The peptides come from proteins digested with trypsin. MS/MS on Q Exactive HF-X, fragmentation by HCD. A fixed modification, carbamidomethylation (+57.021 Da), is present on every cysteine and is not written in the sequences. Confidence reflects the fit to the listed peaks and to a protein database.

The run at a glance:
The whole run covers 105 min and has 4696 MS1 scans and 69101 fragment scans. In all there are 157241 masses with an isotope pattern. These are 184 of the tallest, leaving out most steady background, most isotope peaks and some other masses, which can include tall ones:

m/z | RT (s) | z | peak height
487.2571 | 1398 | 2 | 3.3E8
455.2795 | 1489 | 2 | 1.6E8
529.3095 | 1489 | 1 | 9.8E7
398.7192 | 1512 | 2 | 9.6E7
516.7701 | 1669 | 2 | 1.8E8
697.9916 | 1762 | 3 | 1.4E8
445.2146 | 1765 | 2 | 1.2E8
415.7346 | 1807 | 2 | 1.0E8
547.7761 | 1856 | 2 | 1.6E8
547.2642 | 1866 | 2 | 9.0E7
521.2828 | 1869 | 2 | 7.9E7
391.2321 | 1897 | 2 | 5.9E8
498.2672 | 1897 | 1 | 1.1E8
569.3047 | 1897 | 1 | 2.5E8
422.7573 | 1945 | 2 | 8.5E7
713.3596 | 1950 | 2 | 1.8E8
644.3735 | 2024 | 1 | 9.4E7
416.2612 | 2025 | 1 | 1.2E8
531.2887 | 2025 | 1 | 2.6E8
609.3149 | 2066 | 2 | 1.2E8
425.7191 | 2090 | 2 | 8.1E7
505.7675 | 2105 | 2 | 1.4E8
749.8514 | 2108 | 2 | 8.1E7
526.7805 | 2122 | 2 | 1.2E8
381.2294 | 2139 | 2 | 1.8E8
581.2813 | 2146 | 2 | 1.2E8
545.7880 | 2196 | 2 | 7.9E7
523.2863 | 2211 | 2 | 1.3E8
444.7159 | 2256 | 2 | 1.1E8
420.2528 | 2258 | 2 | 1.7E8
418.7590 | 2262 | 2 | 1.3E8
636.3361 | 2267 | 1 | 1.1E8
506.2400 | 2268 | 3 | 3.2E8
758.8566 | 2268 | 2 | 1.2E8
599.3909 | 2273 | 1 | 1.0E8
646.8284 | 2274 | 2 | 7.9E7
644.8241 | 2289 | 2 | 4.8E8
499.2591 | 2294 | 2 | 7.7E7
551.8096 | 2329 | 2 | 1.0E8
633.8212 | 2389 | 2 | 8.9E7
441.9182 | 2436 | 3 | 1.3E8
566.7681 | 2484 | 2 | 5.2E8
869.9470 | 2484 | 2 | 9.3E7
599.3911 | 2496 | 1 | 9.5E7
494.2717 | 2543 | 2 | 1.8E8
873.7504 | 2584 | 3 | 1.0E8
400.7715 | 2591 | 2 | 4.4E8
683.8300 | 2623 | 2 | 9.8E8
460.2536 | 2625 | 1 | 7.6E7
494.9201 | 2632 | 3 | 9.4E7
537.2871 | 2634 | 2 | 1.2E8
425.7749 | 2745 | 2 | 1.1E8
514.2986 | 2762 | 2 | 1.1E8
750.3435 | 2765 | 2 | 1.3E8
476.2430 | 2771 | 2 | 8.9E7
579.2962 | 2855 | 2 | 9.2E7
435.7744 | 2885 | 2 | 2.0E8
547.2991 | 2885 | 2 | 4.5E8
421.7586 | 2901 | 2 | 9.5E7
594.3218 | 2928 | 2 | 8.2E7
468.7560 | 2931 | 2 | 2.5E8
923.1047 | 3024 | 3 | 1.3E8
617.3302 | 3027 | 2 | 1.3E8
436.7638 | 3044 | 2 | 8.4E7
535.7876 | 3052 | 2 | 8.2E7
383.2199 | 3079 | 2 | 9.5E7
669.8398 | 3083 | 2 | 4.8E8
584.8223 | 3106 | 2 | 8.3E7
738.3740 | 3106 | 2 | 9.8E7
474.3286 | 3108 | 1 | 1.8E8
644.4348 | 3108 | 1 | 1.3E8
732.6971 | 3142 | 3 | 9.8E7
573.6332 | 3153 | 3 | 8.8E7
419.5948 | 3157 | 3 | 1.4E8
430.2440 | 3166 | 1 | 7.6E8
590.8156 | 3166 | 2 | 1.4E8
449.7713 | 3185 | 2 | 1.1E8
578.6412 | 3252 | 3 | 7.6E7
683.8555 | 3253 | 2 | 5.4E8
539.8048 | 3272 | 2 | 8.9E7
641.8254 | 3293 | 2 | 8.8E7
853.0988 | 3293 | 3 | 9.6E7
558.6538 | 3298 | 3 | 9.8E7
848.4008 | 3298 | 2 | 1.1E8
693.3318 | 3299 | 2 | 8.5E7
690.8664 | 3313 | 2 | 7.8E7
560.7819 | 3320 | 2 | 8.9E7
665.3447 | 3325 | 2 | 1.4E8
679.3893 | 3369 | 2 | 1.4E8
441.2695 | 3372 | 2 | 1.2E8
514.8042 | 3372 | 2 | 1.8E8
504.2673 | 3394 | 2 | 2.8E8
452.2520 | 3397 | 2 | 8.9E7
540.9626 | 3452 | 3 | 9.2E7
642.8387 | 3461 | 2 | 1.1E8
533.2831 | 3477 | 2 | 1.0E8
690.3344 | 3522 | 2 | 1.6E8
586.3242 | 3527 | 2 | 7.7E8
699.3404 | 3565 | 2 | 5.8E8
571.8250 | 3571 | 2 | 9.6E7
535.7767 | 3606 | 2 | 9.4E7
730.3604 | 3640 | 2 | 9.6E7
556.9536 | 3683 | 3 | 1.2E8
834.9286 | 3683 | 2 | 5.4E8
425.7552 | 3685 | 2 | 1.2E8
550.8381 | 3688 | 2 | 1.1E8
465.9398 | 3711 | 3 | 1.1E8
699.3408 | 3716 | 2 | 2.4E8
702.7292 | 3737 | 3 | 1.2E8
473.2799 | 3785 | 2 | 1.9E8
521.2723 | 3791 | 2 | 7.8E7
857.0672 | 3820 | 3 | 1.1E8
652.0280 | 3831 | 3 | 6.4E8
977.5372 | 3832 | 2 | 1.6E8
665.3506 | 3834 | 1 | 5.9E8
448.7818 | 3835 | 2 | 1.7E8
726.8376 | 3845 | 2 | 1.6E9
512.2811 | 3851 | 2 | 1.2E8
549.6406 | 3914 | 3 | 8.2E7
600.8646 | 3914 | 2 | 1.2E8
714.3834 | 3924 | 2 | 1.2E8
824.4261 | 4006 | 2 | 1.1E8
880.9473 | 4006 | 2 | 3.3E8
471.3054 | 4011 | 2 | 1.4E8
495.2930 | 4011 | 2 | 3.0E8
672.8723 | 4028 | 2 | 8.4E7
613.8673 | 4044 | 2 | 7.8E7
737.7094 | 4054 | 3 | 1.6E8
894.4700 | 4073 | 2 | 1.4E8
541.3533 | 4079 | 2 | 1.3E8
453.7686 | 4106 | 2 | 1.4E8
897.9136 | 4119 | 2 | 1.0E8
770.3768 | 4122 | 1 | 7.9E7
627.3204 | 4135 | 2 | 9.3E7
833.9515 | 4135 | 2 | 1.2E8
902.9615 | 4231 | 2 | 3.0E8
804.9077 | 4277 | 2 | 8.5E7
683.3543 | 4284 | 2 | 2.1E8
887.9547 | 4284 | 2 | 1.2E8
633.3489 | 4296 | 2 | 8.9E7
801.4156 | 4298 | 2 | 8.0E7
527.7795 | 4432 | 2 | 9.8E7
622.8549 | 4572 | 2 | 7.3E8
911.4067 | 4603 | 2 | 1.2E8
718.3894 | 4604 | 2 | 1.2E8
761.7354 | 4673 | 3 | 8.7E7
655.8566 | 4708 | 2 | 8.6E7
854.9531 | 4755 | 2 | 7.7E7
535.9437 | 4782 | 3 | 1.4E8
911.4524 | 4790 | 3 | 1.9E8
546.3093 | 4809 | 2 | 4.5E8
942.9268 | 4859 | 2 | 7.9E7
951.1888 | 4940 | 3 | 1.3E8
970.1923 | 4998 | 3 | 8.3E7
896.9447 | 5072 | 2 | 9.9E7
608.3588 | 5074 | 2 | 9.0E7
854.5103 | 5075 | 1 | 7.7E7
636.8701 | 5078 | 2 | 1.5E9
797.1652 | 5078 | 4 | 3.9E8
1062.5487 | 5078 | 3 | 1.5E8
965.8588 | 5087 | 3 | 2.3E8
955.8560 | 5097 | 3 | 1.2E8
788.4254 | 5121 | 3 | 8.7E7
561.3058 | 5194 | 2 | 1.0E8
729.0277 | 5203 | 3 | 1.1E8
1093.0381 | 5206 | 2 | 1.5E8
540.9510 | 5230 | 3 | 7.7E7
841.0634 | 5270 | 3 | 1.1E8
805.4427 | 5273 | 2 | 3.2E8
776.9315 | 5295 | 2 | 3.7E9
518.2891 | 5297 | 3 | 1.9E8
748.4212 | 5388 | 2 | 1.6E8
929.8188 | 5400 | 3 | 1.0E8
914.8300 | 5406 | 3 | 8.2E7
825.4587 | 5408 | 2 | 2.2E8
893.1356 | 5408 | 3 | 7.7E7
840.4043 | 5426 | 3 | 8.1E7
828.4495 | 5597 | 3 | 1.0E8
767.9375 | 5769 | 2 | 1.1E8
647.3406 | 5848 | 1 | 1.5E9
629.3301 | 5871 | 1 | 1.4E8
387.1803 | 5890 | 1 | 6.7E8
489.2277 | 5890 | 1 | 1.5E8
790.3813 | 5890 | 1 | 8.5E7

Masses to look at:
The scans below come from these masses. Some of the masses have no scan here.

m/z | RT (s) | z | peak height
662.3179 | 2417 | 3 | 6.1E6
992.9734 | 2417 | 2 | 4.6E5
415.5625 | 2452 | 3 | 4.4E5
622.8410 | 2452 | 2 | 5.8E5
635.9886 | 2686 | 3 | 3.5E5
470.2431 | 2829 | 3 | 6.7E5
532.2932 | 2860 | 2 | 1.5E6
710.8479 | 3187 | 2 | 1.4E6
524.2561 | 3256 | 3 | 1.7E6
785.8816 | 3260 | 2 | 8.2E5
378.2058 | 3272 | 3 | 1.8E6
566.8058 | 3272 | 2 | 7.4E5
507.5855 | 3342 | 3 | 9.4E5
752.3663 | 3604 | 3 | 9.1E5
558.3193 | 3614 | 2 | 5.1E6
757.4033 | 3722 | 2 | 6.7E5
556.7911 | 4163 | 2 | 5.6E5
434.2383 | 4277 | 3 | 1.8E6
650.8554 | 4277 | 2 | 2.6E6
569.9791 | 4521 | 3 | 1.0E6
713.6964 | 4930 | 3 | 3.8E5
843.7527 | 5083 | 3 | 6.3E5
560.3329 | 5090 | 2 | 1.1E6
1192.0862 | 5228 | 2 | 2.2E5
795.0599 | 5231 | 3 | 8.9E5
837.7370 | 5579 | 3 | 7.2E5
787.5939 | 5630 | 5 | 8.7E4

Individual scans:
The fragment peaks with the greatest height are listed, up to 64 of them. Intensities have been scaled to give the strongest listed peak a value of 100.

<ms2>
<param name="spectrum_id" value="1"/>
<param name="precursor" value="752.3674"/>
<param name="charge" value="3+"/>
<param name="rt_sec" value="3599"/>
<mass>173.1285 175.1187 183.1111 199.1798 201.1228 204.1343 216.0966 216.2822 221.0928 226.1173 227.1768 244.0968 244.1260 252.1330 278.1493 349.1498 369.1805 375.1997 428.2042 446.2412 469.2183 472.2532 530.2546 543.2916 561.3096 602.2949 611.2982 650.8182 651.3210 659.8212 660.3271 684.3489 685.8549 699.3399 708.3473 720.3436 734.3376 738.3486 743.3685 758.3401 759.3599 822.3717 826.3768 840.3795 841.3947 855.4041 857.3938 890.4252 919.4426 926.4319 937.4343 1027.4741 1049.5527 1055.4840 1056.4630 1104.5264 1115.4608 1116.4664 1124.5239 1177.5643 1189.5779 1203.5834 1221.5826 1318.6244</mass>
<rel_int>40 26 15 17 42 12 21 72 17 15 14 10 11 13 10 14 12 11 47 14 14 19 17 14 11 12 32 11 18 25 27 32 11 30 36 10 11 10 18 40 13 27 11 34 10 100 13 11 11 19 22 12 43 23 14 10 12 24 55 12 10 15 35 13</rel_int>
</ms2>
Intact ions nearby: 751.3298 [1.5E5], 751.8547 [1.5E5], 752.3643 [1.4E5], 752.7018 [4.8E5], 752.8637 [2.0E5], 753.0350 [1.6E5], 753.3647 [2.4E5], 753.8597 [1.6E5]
Peptide candidates: unassigned

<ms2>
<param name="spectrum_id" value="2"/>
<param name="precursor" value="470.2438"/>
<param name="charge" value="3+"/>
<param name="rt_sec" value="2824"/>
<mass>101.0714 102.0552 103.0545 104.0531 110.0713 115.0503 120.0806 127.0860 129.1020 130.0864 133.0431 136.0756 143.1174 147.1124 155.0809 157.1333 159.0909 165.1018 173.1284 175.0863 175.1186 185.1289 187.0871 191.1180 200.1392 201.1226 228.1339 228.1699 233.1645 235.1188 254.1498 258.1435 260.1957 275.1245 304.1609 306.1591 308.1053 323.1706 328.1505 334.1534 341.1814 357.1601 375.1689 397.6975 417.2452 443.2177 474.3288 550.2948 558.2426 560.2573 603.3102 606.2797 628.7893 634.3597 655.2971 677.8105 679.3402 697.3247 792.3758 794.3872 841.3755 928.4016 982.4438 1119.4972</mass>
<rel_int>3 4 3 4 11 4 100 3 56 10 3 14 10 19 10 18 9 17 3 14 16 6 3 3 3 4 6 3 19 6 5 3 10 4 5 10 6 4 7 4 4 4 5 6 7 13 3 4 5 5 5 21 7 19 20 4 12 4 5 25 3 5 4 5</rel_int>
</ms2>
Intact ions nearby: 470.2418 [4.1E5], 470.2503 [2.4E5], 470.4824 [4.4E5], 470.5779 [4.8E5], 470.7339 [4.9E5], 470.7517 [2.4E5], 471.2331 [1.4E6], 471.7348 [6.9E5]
Peptide candidates:
1. VKPGVSWPDMHR, 98%
Fragment matches:
  175.1186 y1 +R
  443.2177 y3 +MH
  558.2426 y4 +D
  655.2971 y5 +P
  328.1505 y5(2+)
  841.3755 y6 +W
  928.4016 y7 +S
  228.1699 b2 +VK
  104.0531 imm M
  110.0713 imm H
  159.0909 imm W

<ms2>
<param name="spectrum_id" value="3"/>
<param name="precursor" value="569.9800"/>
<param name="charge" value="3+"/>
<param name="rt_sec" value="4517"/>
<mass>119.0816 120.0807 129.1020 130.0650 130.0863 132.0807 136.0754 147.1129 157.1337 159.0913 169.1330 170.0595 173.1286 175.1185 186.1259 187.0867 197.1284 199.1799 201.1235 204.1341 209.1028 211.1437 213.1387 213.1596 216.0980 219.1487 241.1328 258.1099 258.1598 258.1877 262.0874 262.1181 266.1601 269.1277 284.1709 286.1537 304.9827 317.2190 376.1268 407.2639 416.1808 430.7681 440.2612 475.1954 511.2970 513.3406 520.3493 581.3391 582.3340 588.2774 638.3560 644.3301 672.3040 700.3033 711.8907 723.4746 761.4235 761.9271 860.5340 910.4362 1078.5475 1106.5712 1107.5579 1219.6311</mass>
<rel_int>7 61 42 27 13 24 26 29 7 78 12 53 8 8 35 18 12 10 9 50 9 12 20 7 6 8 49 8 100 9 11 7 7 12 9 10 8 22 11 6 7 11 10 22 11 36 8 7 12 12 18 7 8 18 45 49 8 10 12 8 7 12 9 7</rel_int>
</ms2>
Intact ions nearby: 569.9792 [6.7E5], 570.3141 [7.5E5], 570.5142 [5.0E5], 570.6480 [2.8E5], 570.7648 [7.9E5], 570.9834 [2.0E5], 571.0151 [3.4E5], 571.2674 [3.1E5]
Peptide candidates:
1. WVFNTEAHPLPVIGK, 99%
Fragment matches:
  147.1129 y1 +K
  204.1341 y2 +G
  317.2190 y3 +I
  513.3406 y5 +PV
  723.4746 y7 +PL
  860.5340 y8 +H
  430.7681 y8(2+)
  581.3391 y11(2+) +TEA
  638.3560 y12(2+) +N
  711.8907 y13(2+) +F
  761.4235 y14(2+) +V
  286.1537 b2 +WV
  129.1020 y1-18
  130.0863 y1-17
  258.1598 a2
  169.1330 internal-PV-28
  197.1284 internal-PV
  209.1028 internal-AH
  211.1437 internal-PL
  213.1596 internal-VI
  216.0980 internal-NT
  262.1181 internal-FN
  407.2639 internal-PLPV
  520.3493 internal-PLPVI
  120.0807 imm F
  159.0913 imm W
  761.9271 y14(2+) iso1

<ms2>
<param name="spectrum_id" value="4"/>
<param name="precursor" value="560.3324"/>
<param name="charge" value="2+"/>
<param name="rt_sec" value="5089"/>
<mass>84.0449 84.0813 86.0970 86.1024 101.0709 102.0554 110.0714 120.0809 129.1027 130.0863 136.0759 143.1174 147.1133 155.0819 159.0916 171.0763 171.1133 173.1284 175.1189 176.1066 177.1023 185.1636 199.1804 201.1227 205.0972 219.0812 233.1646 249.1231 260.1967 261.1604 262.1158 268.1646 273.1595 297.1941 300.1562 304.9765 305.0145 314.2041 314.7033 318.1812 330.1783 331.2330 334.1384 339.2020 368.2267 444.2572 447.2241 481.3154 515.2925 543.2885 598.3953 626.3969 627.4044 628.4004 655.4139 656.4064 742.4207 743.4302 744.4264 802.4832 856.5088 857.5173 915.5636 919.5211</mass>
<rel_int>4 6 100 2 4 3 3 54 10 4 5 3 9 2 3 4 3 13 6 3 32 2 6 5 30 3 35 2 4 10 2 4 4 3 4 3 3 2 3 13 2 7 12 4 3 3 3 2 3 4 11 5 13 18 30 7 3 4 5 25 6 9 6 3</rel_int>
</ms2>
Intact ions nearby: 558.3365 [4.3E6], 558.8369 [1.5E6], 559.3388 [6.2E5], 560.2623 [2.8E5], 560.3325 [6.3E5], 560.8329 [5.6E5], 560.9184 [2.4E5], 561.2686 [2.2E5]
Peptide candidates:
1. GFLFGPGIAIK, 99%
Fragment matches:
  147.1133 y1 +K
  260.1967 y2 +I
  331.2330 y3 +A
  598.3953 y6 +PGI
  655.4139 y7 +G
  802.4832 y8 +F
  915.5636 y9 +L
  205.0972 b2 +GF
  318.1812 b3 +L
  129.1027 y1-18
  130.0863 y1-17
  314.2041 y3-17
  177.1023 a2
  143.1174 internal-GI-28
  155.0819 internal-GP
  171.1133 internal-GI
  233.1646 internal-FL-28
  261.1604 internal-FL
  268.1646 internal-PGI
  339.2020 internal-PGIA
  84.0813 imm K-17
  86.0970 imm L/I
  120.0809 imm F

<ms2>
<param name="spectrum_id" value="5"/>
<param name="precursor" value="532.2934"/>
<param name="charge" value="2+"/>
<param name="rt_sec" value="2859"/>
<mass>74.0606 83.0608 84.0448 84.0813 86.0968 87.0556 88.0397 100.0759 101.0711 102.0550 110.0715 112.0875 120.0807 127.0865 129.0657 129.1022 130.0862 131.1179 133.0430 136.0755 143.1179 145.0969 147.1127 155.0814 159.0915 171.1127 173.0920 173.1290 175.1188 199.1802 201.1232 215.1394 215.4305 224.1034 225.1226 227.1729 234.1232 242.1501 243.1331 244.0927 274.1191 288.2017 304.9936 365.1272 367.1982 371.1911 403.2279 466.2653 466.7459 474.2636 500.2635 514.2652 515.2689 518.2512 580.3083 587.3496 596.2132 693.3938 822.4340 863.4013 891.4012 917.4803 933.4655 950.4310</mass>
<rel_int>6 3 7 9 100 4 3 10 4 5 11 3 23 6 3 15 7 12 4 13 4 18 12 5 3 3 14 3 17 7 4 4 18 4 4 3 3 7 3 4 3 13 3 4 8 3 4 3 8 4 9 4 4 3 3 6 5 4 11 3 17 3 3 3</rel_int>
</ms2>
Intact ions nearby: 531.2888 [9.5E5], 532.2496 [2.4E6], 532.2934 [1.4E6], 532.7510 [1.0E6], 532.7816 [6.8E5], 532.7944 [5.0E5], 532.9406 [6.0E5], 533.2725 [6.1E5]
Peptide candidates: no peptide assigned

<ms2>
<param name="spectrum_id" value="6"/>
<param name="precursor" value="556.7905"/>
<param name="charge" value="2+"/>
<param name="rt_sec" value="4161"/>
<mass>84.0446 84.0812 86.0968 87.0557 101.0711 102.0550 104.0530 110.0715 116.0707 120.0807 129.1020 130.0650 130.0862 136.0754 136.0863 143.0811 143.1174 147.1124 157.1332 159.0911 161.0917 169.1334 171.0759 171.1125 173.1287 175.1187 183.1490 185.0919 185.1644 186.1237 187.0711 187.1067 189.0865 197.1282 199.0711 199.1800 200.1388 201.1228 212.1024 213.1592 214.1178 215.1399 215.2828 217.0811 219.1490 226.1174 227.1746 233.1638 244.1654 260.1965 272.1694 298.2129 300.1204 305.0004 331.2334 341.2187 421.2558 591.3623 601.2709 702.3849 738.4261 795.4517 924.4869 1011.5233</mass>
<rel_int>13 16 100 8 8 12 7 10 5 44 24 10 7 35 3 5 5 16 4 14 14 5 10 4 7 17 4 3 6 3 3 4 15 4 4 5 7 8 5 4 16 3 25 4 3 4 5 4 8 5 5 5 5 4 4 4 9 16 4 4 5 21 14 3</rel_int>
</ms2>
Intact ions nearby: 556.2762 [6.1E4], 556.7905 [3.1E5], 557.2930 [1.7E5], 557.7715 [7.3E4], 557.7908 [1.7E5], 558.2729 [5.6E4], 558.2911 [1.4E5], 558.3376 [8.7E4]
Peptide candidates:
1. TSEGFGIFVR, 99%
Fragment matches:
  175.1187 y1 +R
  421.2558 y3 +FV
  591.3623 y5 +GI
  738.4261 y6 +F
  795.4517 y7 +G
  924.4869 y8 +E
  1011.5233 y9 +S
  189.0865 b2 +TS
  171.0759 b2-18
  300.1204 b3-18
  161.0917 a2
  143.1174 internal-GI-28
  171.1125 internal-GI
  187.0711 internal-EG
  199.0711 internal-SE-18
  217.0811 internal-SE
  84.0446 imm E-18
  86.0968 imm L/I
  102.0550 imm E
  120.0807 imm F

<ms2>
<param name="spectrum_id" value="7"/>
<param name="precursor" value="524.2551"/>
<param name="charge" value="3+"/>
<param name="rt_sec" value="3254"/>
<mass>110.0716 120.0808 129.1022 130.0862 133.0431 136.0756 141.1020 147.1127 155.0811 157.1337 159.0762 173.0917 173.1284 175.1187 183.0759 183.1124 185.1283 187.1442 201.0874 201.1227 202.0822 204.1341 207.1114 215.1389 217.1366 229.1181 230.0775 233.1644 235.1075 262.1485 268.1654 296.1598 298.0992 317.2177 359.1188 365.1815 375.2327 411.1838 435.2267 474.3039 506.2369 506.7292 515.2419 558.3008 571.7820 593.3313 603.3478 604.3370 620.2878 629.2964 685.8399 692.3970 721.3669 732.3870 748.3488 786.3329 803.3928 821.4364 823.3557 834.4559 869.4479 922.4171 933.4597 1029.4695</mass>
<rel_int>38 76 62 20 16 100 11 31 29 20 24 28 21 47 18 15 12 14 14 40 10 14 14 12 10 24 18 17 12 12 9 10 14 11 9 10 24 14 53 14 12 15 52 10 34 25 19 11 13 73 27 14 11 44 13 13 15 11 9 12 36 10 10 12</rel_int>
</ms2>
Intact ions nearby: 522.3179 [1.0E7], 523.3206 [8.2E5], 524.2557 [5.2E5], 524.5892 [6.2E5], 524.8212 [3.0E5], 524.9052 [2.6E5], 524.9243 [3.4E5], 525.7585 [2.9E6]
Peptide candidates:
1. EALN(deam)LCHEEVLSR, 99%
Fragment matches:
  175.1187 y1 +R
  262.1485 y2 +S
  375.2327 y3 +L
  474.3039 y4 +V
  603.3478 y5 +E
  732.3870 y6 +E
  869.4479 y7 +H
  435.2267 y7(2+)
  1029.4695 y8 +C
  515.2419 y8(2+)
  571.7820 y9(2+) +L
  629.2964 y10(2+) +N(deam)
  685.8399 y11(2+) +L
  721.3669 y12(2+) +A
  201.0874 b2 +EA
  506.2369 y8-18(2+)
  506.7292 y8-17(2+)
  620.2878 y10-18(2+)
  183.0759 b2-18
  296.1598 b3-18
  411.1838 b4-18
  173.0917 a2
  157.1337 internal-AL-28
  173.1284 internal-LS-28
  183.1124 internal-LS-18
  185.1283 internal-AL
  201.1227 internal-LS
  229.1181 internal-LN(deam)
  110.0716 imm H
  133.0431 imm C(cam)

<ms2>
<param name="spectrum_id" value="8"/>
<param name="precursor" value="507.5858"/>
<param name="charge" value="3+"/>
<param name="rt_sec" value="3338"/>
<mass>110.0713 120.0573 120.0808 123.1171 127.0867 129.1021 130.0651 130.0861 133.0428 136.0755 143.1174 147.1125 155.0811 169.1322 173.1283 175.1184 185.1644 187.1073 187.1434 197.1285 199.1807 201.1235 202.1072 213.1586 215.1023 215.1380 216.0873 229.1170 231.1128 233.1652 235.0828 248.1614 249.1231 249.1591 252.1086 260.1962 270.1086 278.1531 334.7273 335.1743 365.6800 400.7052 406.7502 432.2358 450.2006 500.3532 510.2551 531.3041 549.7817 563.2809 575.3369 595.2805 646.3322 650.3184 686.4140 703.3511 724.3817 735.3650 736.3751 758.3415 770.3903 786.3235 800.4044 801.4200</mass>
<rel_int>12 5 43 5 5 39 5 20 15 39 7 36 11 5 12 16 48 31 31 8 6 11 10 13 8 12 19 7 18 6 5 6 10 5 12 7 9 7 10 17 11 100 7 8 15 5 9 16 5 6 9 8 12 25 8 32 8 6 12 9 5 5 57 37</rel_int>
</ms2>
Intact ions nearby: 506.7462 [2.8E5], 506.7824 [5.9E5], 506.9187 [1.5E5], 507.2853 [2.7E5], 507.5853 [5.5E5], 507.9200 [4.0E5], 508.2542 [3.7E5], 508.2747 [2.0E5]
Peptide candidates: no reliable match

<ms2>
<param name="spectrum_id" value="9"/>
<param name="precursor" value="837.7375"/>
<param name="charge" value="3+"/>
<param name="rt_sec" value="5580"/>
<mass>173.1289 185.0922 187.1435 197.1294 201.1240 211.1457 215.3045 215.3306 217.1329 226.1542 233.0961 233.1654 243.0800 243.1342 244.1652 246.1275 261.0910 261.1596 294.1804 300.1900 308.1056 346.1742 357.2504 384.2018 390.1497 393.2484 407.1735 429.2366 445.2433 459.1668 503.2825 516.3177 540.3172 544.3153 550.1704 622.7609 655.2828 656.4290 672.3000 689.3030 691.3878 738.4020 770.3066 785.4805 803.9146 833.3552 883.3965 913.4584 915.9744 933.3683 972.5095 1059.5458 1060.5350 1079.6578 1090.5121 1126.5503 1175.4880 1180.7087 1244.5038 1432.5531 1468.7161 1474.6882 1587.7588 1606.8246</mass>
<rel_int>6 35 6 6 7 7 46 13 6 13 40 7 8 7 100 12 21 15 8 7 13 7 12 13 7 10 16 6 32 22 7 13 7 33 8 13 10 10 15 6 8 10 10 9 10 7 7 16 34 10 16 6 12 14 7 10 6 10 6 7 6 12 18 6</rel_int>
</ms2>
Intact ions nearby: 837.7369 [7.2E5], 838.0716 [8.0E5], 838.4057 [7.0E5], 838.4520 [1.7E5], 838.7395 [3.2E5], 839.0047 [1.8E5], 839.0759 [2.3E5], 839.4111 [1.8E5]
Peptide candidates:
1. EMFCIPQHYEDYLESVLIPK, 90%
Fragment matches:
  244.1652 y2 +PK
  357.2504 y3 +I
  656.4290 y6 +SVL
  785.4805 y7 +E
  393.2484 y7(2+)
  915.9744 y15(2+)
  972.5095 y16(2+) +I
  261.0910 b2 +EM
  226.1542 y2-18
  243.0800 b2-18
  390.1497 b3-18
  550.1704 b4-18
  1432.5531 b11-18
  233.0961 a2
  300.1900 internal-SVL
  429.2366 internal-LESV
  655.2828 internal-PQHYE
  770.3066 internal-PQHYED

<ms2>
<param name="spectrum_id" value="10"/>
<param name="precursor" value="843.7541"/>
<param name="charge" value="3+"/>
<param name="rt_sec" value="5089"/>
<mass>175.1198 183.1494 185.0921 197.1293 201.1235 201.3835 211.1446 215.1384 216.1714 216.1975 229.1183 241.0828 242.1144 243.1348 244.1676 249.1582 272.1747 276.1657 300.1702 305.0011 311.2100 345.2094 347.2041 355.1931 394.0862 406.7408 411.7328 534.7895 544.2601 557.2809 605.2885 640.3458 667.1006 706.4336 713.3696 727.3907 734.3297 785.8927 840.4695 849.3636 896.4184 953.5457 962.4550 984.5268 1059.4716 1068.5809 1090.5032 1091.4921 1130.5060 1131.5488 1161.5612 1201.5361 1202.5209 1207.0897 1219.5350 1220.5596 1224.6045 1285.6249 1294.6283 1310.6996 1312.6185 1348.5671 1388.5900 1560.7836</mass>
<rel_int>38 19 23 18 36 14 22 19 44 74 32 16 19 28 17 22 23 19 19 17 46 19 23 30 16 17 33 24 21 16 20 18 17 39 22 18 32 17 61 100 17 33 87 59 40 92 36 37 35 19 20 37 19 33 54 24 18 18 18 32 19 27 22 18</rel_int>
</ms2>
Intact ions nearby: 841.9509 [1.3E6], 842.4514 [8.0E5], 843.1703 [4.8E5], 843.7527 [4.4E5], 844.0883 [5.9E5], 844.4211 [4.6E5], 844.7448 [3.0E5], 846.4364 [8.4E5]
Peptide candidates:
1. RNLQQSILDLEEQLDEEEATR, 99%
Fragment matches:
  175.1198 y1 +R
  276.1657 y2 +T
  347.2041 y3 +A
  605.2885 y5 +EE
  734.3297 y6 +E
  849.3636 y7 +D
  962.4550 y8 +L
  1090.5032 y9 +Q
  1219.5350 y10 +E
  1348.5671 y11 +E
  640.3458 b5
  727.3907 b6 +S
  840.4695 b7 +I
  953.5457 b8 +L
  1068.5809 b9 +D
  534.7895 b9(2+)
  1310.6996 b11 +LE
  1201.5361 y10-18
  1202.5209 y10-17
  355.1931 b6-18(2+)
  411.7328 b7-18(2+)
  201.1235 internal-SI
  215.1384 internal-LE-28
  229.1183 internal-LD
  243.1348 internal-LE

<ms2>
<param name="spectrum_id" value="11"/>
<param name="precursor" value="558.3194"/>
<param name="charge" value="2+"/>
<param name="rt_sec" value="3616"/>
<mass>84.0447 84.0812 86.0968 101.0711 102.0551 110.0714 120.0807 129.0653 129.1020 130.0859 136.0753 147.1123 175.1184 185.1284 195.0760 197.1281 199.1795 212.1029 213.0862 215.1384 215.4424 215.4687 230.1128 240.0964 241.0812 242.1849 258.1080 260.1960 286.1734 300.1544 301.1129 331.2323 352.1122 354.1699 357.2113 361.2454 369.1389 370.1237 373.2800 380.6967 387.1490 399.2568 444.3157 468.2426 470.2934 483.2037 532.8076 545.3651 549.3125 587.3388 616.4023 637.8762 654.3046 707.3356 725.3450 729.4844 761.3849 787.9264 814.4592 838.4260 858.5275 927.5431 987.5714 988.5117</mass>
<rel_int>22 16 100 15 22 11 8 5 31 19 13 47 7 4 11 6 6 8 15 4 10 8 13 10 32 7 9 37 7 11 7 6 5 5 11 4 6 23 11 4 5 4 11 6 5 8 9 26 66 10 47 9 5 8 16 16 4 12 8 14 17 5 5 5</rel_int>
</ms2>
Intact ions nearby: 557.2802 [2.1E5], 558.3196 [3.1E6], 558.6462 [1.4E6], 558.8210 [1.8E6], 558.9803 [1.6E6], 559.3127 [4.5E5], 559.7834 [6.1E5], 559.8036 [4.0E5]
Peptide candidates: unknown

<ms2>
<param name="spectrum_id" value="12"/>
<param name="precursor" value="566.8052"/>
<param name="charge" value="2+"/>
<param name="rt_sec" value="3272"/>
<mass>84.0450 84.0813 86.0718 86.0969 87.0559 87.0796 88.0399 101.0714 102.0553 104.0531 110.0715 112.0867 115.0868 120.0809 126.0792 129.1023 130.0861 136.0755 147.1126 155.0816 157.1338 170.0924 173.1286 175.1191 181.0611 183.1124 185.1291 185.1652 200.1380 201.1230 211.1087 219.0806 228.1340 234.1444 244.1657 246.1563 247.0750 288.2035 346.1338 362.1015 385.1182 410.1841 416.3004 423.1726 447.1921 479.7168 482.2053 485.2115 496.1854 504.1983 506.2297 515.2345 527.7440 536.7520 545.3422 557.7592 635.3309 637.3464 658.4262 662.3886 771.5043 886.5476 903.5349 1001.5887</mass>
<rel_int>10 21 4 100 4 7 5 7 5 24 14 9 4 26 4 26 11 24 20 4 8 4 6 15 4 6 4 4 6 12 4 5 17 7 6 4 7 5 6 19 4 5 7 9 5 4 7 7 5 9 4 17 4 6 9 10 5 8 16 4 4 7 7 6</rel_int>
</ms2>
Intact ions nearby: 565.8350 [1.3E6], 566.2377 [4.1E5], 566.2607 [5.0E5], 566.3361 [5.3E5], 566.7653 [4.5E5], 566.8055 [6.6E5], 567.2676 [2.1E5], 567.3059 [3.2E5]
Peptide candidates:
1. MDDILELRK, 99%
Fragment matches:
  147.1126 y1 +K
  416.3004 y3 +LR
  545.3422 y4 +E
  658.4262 y5 +L
  771.5043 y6 +I
  886.5476 y7 +D
  247.0750 b2 +MD
  362.1015 b3 +D
  129.1023 y1-18
  130.0861 y1-17
  219.0806 a2
  84.0450 imm E-18
  84.0813 imm K-17
  86.0969 imm L/I
  88.0399 imm D
  102.0553 imm E
  104.0531 imm M
  112.0867 imm R-17

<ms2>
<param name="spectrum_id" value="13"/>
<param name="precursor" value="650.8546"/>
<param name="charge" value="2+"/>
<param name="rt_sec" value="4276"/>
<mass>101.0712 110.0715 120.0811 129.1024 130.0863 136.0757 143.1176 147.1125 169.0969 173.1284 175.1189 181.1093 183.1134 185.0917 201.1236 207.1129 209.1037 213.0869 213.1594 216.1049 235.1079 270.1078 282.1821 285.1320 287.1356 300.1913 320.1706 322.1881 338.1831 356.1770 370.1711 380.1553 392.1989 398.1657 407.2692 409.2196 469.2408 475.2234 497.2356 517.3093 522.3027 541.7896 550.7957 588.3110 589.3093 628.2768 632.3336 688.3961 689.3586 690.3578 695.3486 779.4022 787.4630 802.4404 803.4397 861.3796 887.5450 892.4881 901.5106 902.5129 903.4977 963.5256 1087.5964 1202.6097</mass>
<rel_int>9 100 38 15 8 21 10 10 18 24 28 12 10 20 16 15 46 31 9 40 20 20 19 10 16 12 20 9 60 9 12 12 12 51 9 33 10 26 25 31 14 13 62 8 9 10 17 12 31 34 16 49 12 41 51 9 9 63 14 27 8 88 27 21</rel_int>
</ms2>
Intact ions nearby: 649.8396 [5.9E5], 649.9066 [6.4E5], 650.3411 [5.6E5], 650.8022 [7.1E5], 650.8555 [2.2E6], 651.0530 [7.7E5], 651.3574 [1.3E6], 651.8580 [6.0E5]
Peptide candidates:
1. SLHALFDTLAGR, 99%
Fragment matches:
  175.1189 y1 +R
  517.3093 y5
  632.3336 y6 +D
  779.4022 y7 +F
  892.4881 y8 +L
  963.5256 y9 +A
  550.7957 y10(2+) +H
  201.1236 b2 +SL
  338.1831 b3 +H
  409.2196 b4 +A
  522.3027 b5 +L
  541.7896 y10-18(2+)
  183.1134 b2-18
  320.1706 b3-18
  173.1284 a2
  181.1093 internal-HA-28
  209.1037 internal-HA
  322.1881 internal-LHA
  110.0715 imm H
  120.0811 imm F

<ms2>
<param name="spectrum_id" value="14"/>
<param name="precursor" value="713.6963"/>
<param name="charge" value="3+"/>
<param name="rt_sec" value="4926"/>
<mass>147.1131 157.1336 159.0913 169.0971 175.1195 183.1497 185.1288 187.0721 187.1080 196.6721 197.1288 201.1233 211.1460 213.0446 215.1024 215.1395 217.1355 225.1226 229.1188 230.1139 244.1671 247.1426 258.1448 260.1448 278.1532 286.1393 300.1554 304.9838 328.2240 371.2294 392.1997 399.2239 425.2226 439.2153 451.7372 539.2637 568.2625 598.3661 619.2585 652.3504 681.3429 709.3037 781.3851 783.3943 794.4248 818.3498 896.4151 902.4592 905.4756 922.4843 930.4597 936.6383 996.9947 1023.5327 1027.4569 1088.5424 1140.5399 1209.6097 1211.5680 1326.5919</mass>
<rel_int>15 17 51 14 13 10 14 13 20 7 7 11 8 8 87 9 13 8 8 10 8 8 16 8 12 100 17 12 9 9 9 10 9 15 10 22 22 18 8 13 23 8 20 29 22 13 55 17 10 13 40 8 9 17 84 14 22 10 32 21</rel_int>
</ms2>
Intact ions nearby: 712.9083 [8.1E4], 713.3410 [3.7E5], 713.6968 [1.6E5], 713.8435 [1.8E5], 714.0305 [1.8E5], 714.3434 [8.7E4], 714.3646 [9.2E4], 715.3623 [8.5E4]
Peptide candidates:
1. MIRPNNGFWTQLIEYEK, 99%
Fragment matches:
  147.1131 y1 +K
  439.2153 y3 +YE
  568.2625 y4 +E
  681.3429 y5 +I
  794.4248 y6 +L
  922.4843 y7 +Q
  1023.5327 y8 +T
  1209.6097 y9 +W
  201.1233 b3(2+) +MIR
  783.3943 b7
  392.1997 b7(2+)
  930.4597 b8 +F
  996.9947 b16(2+)
  258.1448 y2-18
  905.4756 y7-17
  217.1355 a2
  902.4592 a8
  159.0913 imm W

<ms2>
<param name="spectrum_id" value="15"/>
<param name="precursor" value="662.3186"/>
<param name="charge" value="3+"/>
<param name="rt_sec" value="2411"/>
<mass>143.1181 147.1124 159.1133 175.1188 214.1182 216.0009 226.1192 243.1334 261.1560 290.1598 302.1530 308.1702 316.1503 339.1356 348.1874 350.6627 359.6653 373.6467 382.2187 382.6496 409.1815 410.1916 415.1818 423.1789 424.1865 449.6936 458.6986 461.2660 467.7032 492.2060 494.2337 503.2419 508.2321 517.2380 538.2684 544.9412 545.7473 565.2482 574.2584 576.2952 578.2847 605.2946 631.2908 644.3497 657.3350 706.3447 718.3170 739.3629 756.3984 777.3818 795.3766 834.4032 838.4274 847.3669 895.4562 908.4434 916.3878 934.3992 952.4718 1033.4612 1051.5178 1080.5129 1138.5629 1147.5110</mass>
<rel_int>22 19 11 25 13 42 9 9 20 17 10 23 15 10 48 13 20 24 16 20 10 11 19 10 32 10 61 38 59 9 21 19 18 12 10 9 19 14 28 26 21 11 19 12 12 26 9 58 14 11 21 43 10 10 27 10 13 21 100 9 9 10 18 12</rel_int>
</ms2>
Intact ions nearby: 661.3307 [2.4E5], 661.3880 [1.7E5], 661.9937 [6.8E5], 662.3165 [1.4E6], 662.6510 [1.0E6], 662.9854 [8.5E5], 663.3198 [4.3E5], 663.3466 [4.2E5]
Peptide candidates: no peptide assigned

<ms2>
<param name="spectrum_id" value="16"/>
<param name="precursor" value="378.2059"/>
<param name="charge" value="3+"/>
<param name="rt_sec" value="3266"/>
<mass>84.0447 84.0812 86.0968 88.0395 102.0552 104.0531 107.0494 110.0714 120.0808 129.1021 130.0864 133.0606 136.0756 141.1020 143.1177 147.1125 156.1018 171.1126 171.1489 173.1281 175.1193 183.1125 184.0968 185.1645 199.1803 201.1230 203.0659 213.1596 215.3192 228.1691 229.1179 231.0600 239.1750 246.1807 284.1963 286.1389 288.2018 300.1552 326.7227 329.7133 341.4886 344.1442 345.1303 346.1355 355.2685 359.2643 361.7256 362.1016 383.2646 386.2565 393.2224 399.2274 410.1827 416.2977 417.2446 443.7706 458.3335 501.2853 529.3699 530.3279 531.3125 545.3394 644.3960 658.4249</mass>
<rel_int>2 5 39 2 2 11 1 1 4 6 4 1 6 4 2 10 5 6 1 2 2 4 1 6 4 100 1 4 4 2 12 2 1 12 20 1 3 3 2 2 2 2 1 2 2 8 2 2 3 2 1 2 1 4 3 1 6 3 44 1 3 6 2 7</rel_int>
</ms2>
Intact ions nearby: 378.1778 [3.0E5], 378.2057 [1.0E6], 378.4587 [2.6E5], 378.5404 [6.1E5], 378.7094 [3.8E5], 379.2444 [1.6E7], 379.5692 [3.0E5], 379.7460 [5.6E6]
The same neutral mass as scan 12, in a different charge state and at about the same time. Shared peaks include scan 12's b3, y1, y3, y4 and y5.
Peptide candidates:
1. MDDILELRK, 95%
Fragment matches:
  147.1125 y1 +K
  416.2977 y3 +LR
  545.3394 y4 +E
  658.4249 y5 +L
  329.7133 y5(2+)
  386.2565 y6(2+) +I
  443.7706 y7(2+) +D
  501.2853 y8(2+) +D
  362.1016 b3 +MDD
  129.1021 y1-18
  130.0864 y1-17
  344.1442 internal-DDI
  84.0447 imm E-18
  84.0812 imm K-17
  86.0968 imm L/I
  88.0395 imm D
  102.0552 imm E
  104.0531 imm M

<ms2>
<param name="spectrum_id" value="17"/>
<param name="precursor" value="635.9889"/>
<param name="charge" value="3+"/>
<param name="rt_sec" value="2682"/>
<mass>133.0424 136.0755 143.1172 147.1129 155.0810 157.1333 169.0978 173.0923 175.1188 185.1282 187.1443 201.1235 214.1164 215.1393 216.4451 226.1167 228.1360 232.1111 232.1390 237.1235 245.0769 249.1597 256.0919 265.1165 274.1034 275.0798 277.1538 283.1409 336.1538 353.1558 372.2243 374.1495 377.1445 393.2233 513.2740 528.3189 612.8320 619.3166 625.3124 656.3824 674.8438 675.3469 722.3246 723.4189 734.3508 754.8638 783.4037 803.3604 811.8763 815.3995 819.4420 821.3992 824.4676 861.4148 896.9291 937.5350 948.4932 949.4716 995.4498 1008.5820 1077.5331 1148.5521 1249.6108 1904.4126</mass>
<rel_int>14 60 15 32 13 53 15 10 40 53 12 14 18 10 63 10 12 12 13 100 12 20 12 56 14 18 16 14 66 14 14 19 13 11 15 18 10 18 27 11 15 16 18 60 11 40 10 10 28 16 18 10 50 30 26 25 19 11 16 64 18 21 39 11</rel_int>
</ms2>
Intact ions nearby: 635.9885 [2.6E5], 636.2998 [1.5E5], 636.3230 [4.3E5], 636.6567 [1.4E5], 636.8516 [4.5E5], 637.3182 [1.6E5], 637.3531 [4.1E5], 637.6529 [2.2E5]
Peptide candidates:
1. LAVNCVTAEEYQRPQK, 99%
Fragment matches:
  147.1129 y1 +K
  372.2243 y3 +PQ
  528.3189 y4 +R
  656.3824 y5 +Q
  819.4420 y6 +Y
  948.4932 y7 +E
  1077.5331 y8 +E
  1148.5521 y9 +A
  1249.6108 y10 +T
  625.3124 y10(2+)
  674.8438 y11(2+) +V
  754.8638 y12(2+) +C
  811.8763 y13(2+) +N
  861.4148 y14(2+) +V
  896.9291 y15(2+) +A
  185.1282 b2 +LA
  803.3604 y13-17(2+)
  157.1333 a2
  374.1495 internal-VNC
  133.0424 imm C(cam)
  136.0755 imm Y
  675.3469 y11(2+) iso1

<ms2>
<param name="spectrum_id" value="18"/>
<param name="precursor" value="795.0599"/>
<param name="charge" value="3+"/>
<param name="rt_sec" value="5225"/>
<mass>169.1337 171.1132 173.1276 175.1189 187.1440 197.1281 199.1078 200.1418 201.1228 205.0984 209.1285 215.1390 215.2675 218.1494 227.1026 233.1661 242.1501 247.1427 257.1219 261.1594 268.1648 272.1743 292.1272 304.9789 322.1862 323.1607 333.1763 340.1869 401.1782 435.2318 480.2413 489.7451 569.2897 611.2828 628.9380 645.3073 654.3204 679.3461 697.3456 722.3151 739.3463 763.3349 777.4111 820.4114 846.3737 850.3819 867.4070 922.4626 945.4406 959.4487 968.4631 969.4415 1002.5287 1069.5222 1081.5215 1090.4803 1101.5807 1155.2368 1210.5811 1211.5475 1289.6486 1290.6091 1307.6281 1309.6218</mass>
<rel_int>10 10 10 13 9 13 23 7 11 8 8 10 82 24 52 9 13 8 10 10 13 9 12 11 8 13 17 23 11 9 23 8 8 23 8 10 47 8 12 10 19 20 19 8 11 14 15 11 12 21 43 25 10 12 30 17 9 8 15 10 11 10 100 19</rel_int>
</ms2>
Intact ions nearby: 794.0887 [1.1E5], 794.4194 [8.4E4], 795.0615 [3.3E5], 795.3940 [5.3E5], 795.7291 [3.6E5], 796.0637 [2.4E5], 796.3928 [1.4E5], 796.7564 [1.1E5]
Peptide candidates:
1. GSQQYQALTVPELTQQMFDAK, 99%
Fragment matches:
  218.1494 y2 +AK
  333.1763 y3 +D
  480.2413 y4 +F
  611.2828 y5 +M
  739.3463 y6 +Q
  867.4070 y7 +Q
  968.4631 y8 +T
  1081.5215 y9 +L
  1210.5811 y10 +E
  1307.6281 y11 +P
  654.3204 y11(2+)
  401.1782 b4
  763.3349 b7 +YQA
  201.1228 y2-17
  722.3151 y6-17
  850.3819 y7-17
  1290.6091 y11-17
  645.3073 y11-18(2+)
  959.4487 b9-18
  169.1337 internal-VP-28
  187.1440 internal-LT-28
  197.1281 internal-VP
  199.1078 internal-PE-28
  215.1390 internal-LT
  227.1026 internal-PE
  257.1219 internal-QQ
  292.1272 internal-QY
  340.1869 internal-PEL
  569.2897 internal-PELTQ
  697.3456 internal-PELTQQ

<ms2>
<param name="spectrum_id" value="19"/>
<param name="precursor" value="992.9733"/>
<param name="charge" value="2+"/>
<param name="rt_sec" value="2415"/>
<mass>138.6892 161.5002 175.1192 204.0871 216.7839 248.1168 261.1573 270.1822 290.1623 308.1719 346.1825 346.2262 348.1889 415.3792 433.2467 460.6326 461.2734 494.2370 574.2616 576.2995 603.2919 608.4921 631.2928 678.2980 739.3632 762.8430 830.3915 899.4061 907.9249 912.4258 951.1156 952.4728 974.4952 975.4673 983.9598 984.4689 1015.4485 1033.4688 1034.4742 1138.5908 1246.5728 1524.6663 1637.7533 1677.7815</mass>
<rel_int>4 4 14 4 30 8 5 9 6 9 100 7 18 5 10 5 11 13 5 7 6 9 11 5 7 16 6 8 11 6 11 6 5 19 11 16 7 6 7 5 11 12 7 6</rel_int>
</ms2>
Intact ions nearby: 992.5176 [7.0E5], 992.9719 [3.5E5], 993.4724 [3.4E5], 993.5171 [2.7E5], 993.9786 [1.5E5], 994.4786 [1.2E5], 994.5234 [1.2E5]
Peptide candidates: not identified

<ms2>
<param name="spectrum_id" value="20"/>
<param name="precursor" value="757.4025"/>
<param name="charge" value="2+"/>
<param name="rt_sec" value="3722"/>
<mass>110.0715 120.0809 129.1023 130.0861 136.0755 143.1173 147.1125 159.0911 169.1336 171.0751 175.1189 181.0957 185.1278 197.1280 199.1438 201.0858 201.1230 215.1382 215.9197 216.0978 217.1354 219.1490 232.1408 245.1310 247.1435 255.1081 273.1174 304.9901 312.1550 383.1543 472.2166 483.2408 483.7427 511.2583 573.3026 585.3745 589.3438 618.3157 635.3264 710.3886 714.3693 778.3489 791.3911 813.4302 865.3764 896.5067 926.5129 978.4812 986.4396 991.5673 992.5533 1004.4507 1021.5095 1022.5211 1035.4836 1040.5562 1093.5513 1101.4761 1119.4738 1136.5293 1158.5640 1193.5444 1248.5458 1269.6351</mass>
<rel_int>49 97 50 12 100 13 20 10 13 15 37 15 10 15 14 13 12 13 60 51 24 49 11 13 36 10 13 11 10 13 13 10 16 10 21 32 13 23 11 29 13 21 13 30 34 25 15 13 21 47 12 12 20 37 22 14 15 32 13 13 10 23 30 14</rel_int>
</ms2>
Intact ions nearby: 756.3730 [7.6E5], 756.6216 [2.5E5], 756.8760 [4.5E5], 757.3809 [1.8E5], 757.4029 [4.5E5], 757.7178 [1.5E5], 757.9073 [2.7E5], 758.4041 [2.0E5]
Peptide candidates:
1. MLTQNISHGLMLR, 80%
2. anything else, 20%
Fragment matches:
  175.1189 y1 +R
  589.3438 y5
  813.4302 y7 +SH
  926.5129 y8 +I
  1040.5562 y9 +N
  635.3264 y11(2+) +TQ
  245.1310 b2 +ML
  217.1354 a2
  110.0715 imm H

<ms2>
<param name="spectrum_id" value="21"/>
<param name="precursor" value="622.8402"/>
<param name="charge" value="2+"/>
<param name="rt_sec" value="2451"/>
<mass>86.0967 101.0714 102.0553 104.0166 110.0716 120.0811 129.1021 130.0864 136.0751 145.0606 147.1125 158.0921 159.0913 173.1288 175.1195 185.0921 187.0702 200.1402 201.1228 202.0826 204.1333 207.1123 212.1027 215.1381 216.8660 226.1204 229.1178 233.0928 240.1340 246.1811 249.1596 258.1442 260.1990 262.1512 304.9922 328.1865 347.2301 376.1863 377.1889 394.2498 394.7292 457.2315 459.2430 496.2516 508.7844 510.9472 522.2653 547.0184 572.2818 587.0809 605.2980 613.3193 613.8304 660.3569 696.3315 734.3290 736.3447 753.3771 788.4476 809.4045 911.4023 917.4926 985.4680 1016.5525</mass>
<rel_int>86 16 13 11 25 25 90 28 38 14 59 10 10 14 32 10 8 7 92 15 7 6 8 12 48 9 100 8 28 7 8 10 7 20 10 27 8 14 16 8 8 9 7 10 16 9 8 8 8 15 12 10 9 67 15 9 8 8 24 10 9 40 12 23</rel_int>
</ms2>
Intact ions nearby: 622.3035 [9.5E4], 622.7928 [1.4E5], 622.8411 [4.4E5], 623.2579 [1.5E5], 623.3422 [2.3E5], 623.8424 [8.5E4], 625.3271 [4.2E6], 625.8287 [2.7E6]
Peptide candidates:
1. DLVEKPSESLK, 99%
Fragment matches:
  147.1125 y1 +K
  260.1990 y2 +L
  347.2301 y3 +S
  660.3569 y6 +PSE
  788.4476 y7 +K
  394.7292 y7(2+)
  917.4926 y8 +E
  459.2430 y8(2+)
  1016.5525 y9 +V
  508.7844 y9(2+)
  229.1178 b2 +DL
  328.1865 b3 +V
  457.2315 b4 +E
  985.4680 b9
  129.1021 y1-18
  130.0864 y1-17
  201.1228 a2
  613.8304 p-18(2+)
  185.0921 internal-PS
  240.1340 internal-EK-18
  258.1442 internal-EK
  86.0967 imm L/I
  102.0553 imm E

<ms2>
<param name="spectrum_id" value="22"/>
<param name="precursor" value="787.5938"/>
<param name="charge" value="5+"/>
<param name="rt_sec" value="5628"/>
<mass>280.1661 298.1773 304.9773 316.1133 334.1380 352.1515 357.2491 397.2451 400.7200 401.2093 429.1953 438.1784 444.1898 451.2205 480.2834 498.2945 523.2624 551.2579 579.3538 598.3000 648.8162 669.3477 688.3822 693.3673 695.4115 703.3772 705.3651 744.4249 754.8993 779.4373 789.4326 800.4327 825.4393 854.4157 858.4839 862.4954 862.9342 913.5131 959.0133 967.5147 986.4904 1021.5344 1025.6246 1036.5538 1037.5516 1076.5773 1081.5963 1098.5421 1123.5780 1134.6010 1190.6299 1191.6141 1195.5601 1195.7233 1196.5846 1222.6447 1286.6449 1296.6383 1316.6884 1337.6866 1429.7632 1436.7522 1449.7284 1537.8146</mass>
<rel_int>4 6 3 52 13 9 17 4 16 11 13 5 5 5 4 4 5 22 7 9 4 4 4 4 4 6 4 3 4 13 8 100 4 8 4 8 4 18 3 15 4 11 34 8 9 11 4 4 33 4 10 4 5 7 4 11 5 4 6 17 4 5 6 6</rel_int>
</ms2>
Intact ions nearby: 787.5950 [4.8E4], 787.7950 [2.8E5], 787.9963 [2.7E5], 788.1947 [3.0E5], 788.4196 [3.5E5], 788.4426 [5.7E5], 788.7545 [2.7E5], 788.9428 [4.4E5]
Peptide candidates:
1. IGHFAEAQILQEIGVDMIDESEVLTPADYTHHINK, 90%
Fragment matches:
  1098.5421 y9
  598.3000 y10(2+) +P
  1296.6383 y11 +T
  648.8162 y11(2+)
  705.3651 y12(2+) +L
  754.8993 y13(2+) +V
  862.9342 y15(2+) +SE
  854.4157 b8
  967.5147 b9 +I
  1337.6866 b12 +LQE
  669.3477 b12(2+)
  1190.6299 b11-18
  1191.6141 b11-17

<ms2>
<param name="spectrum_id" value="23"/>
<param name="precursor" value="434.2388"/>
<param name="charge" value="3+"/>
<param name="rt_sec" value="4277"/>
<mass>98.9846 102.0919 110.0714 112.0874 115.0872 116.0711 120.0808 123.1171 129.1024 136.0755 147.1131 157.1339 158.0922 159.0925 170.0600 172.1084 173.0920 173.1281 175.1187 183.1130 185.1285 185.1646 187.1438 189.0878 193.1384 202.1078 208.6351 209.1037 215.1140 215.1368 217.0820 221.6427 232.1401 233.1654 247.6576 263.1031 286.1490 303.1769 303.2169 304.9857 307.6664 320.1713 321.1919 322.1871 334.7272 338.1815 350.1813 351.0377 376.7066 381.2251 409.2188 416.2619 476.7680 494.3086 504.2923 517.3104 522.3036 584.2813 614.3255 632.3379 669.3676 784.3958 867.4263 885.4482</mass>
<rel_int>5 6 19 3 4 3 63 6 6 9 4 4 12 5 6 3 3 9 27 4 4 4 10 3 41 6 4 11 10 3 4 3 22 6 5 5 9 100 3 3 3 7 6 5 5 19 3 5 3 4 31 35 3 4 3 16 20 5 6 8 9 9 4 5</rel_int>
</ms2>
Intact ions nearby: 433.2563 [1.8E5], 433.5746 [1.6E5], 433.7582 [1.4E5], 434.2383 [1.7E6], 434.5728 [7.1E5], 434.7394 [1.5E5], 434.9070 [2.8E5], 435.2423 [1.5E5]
Same neutral mass as scan 13, in a different charge state and at about the same time. Recurring here: scan 13's b3, b4, b5, y1, y5 and y6.
Peptide candidates:
1. SLHALFDTLAGR, 99%
Fragment matches:
  175.1187 y1 +R
  232.1401 y2 +G
  303.1769 y3 +A
  416.2619 y4 +L
  208.6351 y4(2+)
  517.3104 y5 +T
  632.3379 y6 +D
  338.1815 b3 +SLH
  409.2188 b4 +A
  522.3036 b5 +L
  669.3676 b6 +F
  784.3958 b7 +D
  885.4482 b8 +T
  158.0922 y1-17
  215.1140 y2-17
  286.1490 y3-17
  614.3255 y6-18
  307.6664 y6-18(2+)
  183.1130 b2-18
  320.1713 b3-18
  504.2923 b5-18
  867.4263 b8-18
  173.1281 a2
  381.2251 a4
  494.3086 a5
  157.1339 internal-AL-28
  185.1285 internal-AL
  187.1438 internal-TL-28
  189.0878 internal-DT-28
  209.1037 internal-HA
  215.1368 internal-TL
  217.0820 internal-DT
  263.1031 internal-FD
  322.1871 internal-LHA
  110.0714 imm H
  112.0874 imm R-17
  120.0808 imm F

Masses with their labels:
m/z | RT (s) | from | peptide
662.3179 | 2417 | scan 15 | unassigned
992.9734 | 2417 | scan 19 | unassigned
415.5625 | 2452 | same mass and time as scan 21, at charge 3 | DLVEKPSESLK
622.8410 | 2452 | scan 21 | DLVEKPSESLK
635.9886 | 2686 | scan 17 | LAVNCVTAEEYQRPQK
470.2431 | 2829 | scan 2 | VKPGVSWPDMHR
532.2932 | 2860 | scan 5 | unassigned
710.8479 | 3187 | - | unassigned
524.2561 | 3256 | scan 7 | EALN(deam)LCHEEVLSR
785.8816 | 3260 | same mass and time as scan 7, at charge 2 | EALN(deam)LCHEEVLSR
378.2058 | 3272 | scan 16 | MDDILELRK
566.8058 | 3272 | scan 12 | MDDILELRK
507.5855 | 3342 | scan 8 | unassigned
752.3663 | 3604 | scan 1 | unassigned
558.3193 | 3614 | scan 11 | unassigned
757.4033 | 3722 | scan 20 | MLTQNISHGLMLR (uncertain)
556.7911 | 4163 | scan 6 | TSEGFGIFVR
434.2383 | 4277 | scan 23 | SLHALFDTLAGR
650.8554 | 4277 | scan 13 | SLHALFDTLAGR
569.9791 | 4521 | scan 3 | WVFNTEAHPLPVIGK
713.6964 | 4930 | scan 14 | MIRPNNGFWTQLIEYEK
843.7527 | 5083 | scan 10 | RNLQQSILDLEEQLDEEEATR
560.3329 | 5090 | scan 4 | GFLFGPGIAIK
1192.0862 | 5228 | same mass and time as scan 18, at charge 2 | GSQQYQALTVPELTQQMFDAK
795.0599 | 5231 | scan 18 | GSQQYQALTVPELTQQMFDAK
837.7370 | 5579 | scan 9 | EMFCIPQHYEDYLESVLIPK
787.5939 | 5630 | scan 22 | IGHFAEAQILQEIGVDMIDESEVLTPADYTHHINK